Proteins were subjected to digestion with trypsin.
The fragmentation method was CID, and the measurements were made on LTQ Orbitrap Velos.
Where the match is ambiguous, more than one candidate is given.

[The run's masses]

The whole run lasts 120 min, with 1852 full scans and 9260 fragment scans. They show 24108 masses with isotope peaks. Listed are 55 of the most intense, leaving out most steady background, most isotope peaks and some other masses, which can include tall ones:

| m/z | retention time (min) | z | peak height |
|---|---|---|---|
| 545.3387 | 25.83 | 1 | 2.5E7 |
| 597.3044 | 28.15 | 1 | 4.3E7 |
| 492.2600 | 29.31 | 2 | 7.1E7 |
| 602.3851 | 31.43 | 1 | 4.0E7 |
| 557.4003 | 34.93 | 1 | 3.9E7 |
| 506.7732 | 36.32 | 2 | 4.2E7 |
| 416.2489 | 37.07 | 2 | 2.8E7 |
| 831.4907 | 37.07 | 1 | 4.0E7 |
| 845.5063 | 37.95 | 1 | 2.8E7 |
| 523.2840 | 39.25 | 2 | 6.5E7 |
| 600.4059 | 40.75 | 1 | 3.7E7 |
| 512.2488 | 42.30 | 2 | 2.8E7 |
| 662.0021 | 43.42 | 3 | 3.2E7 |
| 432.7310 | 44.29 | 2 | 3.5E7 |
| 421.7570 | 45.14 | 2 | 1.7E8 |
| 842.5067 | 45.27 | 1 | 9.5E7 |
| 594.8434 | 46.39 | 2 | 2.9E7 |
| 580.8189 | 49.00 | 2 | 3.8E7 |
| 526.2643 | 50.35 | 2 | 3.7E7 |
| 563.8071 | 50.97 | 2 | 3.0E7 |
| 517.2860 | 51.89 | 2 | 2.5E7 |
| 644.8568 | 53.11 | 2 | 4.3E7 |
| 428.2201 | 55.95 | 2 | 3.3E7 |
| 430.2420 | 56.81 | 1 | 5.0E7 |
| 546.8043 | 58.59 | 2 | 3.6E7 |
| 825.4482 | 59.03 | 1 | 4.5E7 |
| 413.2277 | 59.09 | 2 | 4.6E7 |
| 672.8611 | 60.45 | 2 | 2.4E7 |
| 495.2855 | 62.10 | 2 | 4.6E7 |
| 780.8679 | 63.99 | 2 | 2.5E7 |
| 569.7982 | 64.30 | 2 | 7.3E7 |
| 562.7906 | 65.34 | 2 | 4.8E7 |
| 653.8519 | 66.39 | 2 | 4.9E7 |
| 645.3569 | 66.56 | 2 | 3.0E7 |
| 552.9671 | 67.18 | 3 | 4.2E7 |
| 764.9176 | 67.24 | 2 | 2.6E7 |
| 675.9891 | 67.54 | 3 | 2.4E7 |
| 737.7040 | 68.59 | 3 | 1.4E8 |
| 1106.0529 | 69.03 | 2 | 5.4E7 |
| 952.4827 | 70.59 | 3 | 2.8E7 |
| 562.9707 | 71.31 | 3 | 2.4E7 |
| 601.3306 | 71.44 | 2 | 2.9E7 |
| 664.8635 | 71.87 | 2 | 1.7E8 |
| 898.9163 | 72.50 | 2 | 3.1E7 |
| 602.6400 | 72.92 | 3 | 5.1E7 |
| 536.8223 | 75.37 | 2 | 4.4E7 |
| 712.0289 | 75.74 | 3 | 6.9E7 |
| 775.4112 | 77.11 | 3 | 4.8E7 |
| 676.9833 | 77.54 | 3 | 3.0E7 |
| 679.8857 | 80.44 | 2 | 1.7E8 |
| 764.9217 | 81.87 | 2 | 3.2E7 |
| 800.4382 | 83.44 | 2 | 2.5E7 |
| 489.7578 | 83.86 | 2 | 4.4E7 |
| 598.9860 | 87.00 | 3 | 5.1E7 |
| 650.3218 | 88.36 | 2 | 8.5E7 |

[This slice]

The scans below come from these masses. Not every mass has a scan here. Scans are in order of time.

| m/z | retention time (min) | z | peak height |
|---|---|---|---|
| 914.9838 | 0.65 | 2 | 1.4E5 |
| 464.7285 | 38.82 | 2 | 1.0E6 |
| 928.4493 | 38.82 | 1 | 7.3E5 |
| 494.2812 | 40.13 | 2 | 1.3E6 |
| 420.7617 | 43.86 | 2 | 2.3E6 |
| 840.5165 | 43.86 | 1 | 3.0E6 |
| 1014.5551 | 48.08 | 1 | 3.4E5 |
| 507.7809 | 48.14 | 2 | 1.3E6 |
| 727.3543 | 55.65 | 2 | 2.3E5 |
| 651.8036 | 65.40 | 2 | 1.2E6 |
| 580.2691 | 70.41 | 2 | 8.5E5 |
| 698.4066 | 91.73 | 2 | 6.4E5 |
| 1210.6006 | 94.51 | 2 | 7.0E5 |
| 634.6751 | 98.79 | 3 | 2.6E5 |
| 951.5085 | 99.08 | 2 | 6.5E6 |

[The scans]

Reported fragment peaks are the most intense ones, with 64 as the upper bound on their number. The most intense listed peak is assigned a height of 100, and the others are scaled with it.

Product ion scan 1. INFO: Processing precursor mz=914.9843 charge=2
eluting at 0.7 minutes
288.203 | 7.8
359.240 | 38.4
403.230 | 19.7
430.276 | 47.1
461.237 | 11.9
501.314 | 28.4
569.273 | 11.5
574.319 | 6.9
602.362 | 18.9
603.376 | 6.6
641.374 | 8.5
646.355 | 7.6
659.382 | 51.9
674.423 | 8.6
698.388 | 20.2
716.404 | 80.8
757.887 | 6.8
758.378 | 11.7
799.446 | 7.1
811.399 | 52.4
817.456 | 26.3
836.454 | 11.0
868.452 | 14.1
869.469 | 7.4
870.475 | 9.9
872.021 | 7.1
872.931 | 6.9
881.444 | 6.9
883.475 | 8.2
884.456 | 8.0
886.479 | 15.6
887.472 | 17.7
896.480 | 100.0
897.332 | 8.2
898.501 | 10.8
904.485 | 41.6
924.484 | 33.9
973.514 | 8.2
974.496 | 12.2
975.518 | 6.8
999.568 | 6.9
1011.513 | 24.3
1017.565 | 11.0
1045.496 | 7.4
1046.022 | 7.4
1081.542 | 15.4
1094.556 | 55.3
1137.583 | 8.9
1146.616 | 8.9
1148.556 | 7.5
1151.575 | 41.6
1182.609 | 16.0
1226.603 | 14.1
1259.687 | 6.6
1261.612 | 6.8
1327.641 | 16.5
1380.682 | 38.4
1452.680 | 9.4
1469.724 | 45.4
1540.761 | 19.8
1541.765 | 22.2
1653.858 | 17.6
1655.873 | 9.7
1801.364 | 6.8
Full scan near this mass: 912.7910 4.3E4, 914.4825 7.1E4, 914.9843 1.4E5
Best candidate: not identified

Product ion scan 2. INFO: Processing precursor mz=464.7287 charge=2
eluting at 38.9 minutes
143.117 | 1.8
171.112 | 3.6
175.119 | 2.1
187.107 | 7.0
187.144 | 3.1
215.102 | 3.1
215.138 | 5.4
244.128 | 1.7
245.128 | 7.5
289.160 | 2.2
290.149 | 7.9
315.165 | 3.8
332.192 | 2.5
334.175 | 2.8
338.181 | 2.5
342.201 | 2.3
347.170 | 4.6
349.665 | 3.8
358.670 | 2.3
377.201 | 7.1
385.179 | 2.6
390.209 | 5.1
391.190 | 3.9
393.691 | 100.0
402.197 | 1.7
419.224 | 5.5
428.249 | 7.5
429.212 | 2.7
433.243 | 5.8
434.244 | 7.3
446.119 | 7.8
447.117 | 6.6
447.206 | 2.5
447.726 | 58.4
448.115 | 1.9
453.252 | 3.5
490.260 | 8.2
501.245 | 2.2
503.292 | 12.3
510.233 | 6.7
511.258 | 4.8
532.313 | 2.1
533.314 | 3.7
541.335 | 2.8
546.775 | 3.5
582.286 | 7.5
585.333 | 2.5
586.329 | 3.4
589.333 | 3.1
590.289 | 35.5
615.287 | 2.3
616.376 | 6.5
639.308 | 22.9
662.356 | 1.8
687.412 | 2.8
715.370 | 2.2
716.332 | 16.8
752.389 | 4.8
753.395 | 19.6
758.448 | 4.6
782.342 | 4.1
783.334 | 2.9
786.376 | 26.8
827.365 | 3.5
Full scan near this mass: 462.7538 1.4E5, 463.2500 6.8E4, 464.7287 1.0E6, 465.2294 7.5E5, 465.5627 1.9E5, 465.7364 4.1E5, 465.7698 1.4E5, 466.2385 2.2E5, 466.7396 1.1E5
Best candidate: AAFGYSGQK
Estimated confidence: confident
Not ruled out: none in contention
Annotated peaks: 393.69 is y_7++, 786.38 is y_7, 639.31 is y_6, 290.15 is b_3, 582.29 is y_5, 510.23 is b_5, 419.22 is y_4, 347.17 is b_4, 782.34 is b_8, 315.17 is y_3-NH3, 429.21 is y_8++, 385.18 is y_7-NH3++, 332.19 is y_3, 402.20 is y_4-NH3

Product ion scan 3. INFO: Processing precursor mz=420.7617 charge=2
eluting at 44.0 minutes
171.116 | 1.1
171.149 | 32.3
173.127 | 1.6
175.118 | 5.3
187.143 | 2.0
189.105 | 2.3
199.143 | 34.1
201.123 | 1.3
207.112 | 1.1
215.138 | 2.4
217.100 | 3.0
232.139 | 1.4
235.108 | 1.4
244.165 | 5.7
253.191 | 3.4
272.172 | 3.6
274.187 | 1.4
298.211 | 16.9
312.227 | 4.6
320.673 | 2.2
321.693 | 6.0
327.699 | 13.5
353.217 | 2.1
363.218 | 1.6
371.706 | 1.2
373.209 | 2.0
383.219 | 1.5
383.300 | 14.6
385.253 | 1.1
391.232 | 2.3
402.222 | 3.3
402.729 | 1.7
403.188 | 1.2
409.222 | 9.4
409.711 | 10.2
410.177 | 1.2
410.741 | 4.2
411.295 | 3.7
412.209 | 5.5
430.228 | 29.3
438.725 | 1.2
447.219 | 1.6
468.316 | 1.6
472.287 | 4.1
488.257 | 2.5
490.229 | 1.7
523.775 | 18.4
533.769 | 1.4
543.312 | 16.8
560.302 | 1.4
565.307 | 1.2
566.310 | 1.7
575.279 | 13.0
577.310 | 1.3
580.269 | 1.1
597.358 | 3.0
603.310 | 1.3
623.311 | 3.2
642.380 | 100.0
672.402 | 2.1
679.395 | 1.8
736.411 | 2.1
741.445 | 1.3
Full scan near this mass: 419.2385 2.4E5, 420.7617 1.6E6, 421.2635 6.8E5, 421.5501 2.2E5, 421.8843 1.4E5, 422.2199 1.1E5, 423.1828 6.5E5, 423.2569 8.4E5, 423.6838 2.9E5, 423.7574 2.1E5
Best candidate: VVVLGEPK
Estimated confidence: confident
Not ruled out: none in contention
Annotated peaks: 642.38 is y_6, 199.14 is b_2, 171.15 is a_2, 430.23 is y_4, 298.21 is b_3, 543.31 is y_5, 383.30 is a_4, 321.69 is y_6++, 244.17 is y_2, 312.23 is internal-VVL, 411.30 is b_4, 597.36 is b_6, 373.21 is y_3, 468.32 is b_5, 741.45 is y_7

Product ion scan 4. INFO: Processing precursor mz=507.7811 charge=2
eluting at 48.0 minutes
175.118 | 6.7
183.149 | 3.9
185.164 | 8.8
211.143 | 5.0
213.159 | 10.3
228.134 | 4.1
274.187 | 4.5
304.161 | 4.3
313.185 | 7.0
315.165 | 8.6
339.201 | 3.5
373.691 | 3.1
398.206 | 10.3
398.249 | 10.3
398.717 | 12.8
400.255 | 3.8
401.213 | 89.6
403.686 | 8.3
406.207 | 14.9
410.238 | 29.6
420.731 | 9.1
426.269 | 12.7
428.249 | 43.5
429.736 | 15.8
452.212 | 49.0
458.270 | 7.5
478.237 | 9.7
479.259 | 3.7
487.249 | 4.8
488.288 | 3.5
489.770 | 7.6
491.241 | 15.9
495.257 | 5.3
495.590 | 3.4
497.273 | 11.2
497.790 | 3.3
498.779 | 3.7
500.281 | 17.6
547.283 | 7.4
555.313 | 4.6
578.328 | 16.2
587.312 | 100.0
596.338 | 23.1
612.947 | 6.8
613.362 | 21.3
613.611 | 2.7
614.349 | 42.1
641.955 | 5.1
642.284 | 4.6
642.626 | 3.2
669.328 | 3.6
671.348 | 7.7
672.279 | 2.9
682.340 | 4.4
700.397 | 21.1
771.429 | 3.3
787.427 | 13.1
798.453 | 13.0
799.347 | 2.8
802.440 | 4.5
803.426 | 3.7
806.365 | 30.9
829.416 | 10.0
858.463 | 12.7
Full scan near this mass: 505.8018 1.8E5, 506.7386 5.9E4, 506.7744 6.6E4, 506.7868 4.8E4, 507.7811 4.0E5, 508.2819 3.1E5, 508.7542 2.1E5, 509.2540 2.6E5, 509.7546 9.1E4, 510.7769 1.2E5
Best candidate: GVASLSVPER
Estimated confidence: confident
Not ruled out: none in contention
Annotated peaks: 587.31 is y_5, 401.21 is y_3, 428.25 is b_5, 614.35 is b_7, 410.24 is b_5-H2O, 596.34 is b_7-H2O, 700.40 is y_6, 500.28 is y_4, 429.74 is y_8++, 787.43 is y_7, 858.46 is y_8, 497.27 is b_6-H2O, 420.73 is y_8-H2O++, 315.17 is b_4, 175.12 is y_1, 304.16 is y_2, 228.13 is b_3, 400.26 is a_5, 498.78 is prec-H2O++

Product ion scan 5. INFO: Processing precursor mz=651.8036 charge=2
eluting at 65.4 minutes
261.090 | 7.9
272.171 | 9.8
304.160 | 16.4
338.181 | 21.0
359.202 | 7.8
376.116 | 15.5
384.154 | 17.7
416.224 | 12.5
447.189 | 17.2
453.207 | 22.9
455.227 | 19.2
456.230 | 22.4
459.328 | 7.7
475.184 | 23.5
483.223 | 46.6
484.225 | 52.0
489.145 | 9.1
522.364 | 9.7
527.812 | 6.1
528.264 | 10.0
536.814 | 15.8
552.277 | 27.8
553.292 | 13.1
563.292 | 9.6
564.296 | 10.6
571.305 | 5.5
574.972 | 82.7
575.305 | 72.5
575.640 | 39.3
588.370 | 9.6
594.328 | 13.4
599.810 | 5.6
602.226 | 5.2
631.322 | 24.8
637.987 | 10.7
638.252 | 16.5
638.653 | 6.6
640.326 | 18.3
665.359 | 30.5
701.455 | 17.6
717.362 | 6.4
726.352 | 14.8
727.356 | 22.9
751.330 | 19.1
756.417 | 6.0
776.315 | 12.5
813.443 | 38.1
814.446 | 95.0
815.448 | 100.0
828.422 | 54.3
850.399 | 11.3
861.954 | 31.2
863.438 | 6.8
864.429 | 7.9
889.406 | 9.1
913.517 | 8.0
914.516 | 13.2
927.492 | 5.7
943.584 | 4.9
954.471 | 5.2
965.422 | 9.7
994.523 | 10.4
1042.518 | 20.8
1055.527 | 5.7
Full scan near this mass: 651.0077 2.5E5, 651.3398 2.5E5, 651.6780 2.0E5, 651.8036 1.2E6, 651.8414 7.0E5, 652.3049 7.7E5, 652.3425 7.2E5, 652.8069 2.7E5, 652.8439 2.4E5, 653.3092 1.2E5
Best candidate: MEDVYIVDYR
Estimated confidence: confident
Not ruled out: none in contention
Annotated peaks: 828.42 is y_6, 665.36 is y_5, 552.28 is y_4, 475.18 is b_4, 453.21 is y_3, 338.18 is y_2, 1042.52 is y_8, 751.33 is b_6, 447.19 is a_4, 638.25 is b_5, 376.12 is b_3, 850.40 is b_7, 965.42 is b_8, 261.09 is b_2, 927.49 is y_7

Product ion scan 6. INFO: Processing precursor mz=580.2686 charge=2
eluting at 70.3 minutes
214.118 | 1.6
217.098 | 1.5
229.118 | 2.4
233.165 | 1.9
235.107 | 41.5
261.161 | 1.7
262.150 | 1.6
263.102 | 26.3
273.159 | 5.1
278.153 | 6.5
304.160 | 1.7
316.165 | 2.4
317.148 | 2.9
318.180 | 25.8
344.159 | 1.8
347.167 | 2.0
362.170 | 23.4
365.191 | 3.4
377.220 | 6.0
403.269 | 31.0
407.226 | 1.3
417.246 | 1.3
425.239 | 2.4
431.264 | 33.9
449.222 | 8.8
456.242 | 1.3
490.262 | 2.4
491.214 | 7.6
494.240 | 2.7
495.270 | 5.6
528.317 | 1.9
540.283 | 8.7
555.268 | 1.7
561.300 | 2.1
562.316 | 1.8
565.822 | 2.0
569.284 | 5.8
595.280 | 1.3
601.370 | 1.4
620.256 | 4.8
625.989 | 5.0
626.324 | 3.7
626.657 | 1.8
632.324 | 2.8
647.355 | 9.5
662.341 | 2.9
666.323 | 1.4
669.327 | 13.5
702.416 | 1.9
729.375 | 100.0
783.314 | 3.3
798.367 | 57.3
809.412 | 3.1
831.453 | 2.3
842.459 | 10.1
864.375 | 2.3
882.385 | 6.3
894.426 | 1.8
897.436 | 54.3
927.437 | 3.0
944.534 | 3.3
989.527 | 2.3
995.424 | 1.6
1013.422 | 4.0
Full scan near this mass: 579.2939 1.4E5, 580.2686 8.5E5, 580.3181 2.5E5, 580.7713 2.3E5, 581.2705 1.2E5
Best candidate: DFVEEYVMK
Estimated confidence: confident
Not ruled out: none in contention
Annotated peaks: 798.37 is y_6, 897.44 is y_7, 235.11 is a_2, 263.10 is b_2, 362.17 is b_3, 669.33 is y_5, 449.22 is y_7++, 540.28 is y_4, 491.21 is b_4, 278.15 is y_2, 882.39 is b_7, 377.22 is y_3, 620.26 is b_5, 1013.42 is b_8, 783.31 is b_6, 229.12 is internal-VE, 864.38 is b_7-H2O, 344.16 is b_3-H2O, 995.42 is b_8-H2O

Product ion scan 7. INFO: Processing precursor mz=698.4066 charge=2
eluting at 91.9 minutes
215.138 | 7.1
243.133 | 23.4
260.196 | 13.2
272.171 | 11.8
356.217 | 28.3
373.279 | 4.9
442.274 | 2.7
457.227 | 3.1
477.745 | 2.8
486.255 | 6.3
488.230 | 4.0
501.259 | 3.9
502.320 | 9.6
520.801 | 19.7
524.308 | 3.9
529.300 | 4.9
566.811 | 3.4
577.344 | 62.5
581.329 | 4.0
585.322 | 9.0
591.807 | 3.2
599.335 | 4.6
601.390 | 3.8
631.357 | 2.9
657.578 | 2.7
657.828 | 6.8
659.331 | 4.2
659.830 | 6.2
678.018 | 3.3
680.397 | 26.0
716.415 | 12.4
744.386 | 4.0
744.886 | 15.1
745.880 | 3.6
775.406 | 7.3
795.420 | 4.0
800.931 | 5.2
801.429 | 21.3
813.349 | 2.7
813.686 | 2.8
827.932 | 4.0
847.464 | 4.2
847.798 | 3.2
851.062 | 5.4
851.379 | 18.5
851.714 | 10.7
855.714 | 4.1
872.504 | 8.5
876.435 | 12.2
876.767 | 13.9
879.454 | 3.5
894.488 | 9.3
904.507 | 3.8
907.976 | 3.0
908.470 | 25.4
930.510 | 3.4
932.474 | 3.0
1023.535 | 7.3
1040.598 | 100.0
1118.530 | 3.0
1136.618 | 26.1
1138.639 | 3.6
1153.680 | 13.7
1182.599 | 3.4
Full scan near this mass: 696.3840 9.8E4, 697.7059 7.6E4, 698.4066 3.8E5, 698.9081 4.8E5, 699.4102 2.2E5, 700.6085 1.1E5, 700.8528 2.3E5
Best candidate: LELPAGVDVEIKL
Estimated confidence: confident
Not ruled out: none in contention
Annotated peaks: 1040.60 is y_10, 577.34 is y_11++, 356.22 is b_3, 1136.62 is b_11, 680.40 is b_7, 243.13 is b_2, 520.80 is y_10++, 1153.68 is y_11, 260.20 is y_2, 716.42 is y_6, 502.32 is y_4, 894.49 is b_9, 872.50 is y_8, 1023.54 is b_10, 215.14 is a_2, 373.28 is y_3, 795.42 is b_8, 581.33 is b_6, 524.31 is b_5, 601.39 is y_5, 457.23 is internal-DVEI

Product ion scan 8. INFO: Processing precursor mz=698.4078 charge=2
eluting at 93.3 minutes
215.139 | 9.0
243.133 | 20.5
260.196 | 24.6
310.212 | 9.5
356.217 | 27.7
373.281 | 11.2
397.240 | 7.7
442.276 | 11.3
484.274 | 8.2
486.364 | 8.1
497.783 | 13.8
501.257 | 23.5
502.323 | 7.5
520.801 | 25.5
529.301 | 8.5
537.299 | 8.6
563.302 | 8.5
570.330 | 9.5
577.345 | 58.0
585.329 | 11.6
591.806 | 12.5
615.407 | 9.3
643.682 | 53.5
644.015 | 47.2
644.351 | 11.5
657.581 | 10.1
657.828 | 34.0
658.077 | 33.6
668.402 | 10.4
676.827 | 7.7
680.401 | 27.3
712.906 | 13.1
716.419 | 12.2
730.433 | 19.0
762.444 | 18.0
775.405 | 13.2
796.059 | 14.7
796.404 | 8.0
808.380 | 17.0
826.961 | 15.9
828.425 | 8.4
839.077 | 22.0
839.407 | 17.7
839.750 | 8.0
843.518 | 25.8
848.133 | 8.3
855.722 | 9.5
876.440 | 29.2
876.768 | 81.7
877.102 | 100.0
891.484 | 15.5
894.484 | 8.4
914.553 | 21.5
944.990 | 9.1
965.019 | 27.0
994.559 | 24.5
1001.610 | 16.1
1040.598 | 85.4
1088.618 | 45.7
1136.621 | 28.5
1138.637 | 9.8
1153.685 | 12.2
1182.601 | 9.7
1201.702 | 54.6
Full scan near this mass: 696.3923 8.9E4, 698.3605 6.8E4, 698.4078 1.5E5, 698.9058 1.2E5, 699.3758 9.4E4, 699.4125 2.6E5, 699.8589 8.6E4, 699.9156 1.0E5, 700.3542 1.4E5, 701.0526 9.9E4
Same precursor as scan 7. The peaks in common include that scan's y_2, y_3, y_4, y_6, y_10, y_10++, y_11 and y_11++.
Best candidate: LELPAGVDVEIKL
Estimated confidence: confident
Not ruled out: none in contention
Annotated peaks: 1040.60 is y_10, 577.35 is y_11++, 1136.62 is b_11, 356.22 is b_3, 680.40 is b_7, 520.80 is y_10++, 260.20 is y_2, 243.13 is b_2, 716.42 is y_6, 1153.69 is y_11, 373.28 is y_3, 215.14 is a_2, 894.48 is b_9, 502.32 is y_4

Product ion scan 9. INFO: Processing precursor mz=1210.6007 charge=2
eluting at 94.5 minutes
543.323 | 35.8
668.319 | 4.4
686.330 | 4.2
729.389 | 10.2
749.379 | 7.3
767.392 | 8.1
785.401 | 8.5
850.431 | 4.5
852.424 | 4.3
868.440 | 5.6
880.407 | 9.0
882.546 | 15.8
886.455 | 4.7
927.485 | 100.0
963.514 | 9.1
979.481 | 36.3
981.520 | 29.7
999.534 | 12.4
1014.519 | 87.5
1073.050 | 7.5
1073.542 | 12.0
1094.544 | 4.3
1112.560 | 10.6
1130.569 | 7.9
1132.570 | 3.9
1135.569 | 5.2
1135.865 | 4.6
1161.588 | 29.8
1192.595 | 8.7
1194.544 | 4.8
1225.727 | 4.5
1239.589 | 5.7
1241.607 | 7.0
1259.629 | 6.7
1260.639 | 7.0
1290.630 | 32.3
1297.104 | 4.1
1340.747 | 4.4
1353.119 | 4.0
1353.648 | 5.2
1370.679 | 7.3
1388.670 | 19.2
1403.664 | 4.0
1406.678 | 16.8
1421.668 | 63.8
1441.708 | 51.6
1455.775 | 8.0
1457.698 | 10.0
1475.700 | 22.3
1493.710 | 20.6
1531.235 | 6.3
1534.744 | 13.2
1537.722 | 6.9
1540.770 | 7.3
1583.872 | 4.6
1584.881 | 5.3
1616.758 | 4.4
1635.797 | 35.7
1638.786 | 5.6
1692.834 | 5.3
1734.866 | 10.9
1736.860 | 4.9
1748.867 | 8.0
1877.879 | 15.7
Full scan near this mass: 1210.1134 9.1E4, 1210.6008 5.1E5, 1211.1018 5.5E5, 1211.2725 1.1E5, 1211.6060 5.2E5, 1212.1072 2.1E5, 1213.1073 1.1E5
Best candidate: TSSPEALVTIMEFSPTGEPTGLR
Estimated confidence: confident
Not ruled out: none in contention
Annotated peaks: 927.49 is y_9, 1014.52 is y_10, 1421.67 is y_13, 543.32 is y_5, 1635.80 is y_15, 1290.63 is y_12, 1161.59 is y_11, 981.52 is b_10-H2O, 1475.70 is b_14-H2O, 1493.71 is b_14, 1388.67 is b_13-H2O, 1406.68 is b_13, 1877.88 is b_18, 1534.74 is y_14, 999.53 is b_10, 1073.54 is y_20++ iso1, 1734.87 is y_16, 1112.56 is b_11-H2O, 729.39 is y_7, 785.40 is b_8, 767.39 is b_8-H2O, 1130.57 is b_11, 1073.05 is y_20++, 1260.64 is b_12 iso1, 1241.61 is b_12-H2O, 1259.63 is b_12, 868.44 is b_9-H2O, 886.46 is b_9, 668.32 is b_7-H2O, 686.33 is b_7, 1403.66 is y_13-H2O

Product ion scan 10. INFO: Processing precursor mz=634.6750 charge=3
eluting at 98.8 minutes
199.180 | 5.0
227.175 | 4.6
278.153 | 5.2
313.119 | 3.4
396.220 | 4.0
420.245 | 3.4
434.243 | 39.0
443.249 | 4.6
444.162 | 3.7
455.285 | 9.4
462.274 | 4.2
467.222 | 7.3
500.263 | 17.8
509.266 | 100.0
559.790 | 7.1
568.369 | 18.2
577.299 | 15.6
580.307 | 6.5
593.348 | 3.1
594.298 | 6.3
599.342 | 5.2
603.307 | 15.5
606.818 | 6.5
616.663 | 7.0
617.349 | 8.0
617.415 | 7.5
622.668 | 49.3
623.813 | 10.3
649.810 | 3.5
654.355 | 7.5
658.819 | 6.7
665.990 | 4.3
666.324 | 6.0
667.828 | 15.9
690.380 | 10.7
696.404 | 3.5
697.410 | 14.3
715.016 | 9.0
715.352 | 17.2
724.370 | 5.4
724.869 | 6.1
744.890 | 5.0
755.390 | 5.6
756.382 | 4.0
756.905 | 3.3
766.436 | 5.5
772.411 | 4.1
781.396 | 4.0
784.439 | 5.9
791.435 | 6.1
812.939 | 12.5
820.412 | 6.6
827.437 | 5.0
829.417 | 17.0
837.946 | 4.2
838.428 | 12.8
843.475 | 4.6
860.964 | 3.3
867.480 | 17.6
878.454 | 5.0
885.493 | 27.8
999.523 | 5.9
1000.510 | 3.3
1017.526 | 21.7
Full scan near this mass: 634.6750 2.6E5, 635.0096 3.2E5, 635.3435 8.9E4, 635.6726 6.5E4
Best candidate: LIDIIESTPETIDALMK
Estimated confidence: confident
Not ruled out: none in contention
Annotated peaks: 509.27 is y_9++, 885.49 is b_8, 1017.53 is y_9, 568.37 is b_5, 500.26 is y_9-H2O++, 867.48 is b_8-H2O, 829.42 is y_15-H2O++, 667.83 is y_12++, 577.30 is y_5, 603.31 is y_11++, 697.41 is b_6, 838.43 is y_15++, 690.38 is y_6, 455.29 is b_4, 559.79 is y_10++, 658.82 is y_12-H2O++, 594.30 is y_11-H2O++, 791.44 is y_7, 724.87 is y_13++ iso1, 784.44 is b_7, 999.52 is y_9-H2O, 766.44 is b_7-H2O, 724.37 is y_13++, 278.15 is y_2, 199.18 is a_2, 227.18 is b_2, 443.25 is internal-IIES, 462.27 is y_4, 396.22 is y_7++, 1000.51 is y_9-NH3

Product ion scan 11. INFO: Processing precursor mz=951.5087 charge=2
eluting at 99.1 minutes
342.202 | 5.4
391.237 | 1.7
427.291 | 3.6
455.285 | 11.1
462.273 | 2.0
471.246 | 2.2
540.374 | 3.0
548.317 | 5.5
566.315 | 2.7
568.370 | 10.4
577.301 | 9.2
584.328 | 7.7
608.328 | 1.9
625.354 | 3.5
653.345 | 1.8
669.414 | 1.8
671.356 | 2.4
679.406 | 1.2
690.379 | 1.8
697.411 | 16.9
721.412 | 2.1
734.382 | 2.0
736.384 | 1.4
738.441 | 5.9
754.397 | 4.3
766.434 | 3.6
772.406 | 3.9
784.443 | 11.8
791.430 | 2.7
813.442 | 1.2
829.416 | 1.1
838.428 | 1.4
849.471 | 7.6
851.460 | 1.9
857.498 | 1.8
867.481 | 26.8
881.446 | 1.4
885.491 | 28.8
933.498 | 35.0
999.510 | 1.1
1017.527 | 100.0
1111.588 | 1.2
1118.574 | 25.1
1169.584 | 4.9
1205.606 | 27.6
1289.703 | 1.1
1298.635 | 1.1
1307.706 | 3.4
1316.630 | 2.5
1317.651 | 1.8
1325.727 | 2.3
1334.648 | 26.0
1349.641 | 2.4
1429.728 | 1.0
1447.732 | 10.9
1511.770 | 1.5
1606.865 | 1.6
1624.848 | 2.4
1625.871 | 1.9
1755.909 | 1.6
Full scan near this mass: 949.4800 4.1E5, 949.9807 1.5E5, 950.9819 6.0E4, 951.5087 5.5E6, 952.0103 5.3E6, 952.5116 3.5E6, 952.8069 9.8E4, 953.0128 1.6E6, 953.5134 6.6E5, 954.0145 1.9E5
Same neutral mass as scan 10, at another charge and at about the same time. The peaks in common include scan 10's b_7, b_8, y_4, y_5, y_6, y_7, y_9 and y_15++.
Best candidate: LIDIIESTPETIDALMK
Estimated confidence: confident
Not ruled out: none in contention
Annotated peaks: 1017.53 is y_9, 885.49 is b_8, 1205.61 is y_11, 867.48 is b_8-H2O, 1334.65 is y_12, 1118.57 is y_10, 697.41 is b_6, 784.44 is b_7, 455.29 is b_4, 1447.73 is y_13, 568.37 is b_5, 577.30 is y_5, 342.20 is b_3, 772.41 is y_14-NH3++, 427.29 is a_4, 766.43 is b_7-H2O, 1307.71 is b_12-H2O, 540.37 is a_5, 791.43 is y_7, 1316.63 is y_12-H2O, 1325.73 is b_12, 471.25 is internal-DIIE, 462.27 is y_4, 669.41 is a_6, 857.50 is a_8, 690.38 is y_6, 391.24 is y_3, 1606.87 is b_15-H2O, 1755.91 is b_16, 1511.77 is b_14, 838.43 is y_15++, 1111.59 is b_10, 679.41 is b_6-H2O, 999.51 is y_9-H2O, 829.42 is y_15-H2O++, 1429.73 is y_13-H2O

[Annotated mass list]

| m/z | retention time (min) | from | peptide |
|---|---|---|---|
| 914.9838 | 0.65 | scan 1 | unlabelled |
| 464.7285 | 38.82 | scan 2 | AAFGYSGQK |
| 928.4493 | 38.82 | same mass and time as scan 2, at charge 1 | AAFGYSGQK |
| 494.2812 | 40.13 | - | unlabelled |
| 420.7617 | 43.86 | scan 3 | VVVLGEPK |
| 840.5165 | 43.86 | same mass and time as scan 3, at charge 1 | VVVLGEPK |
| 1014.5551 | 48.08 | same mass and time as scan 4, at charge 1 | GVASLSVPER |
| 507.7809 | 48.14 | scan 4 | GVASLSVPER |
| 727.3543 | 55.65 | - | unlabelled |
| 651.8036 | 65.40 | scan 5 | MEDVYIVDYR |
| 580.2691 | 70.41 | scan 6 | DFVEEYVMK |
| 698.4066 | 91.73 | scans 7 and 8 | LELPAGVDVEIKL |
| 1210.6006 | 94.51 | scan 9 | TSSPEALVTIMEFSPTGEPTGLR |
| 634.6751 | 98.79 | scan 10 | LIDIIESTPETIDALMK |
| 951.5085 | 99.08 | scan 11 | LIDIIESTPETIDALMK |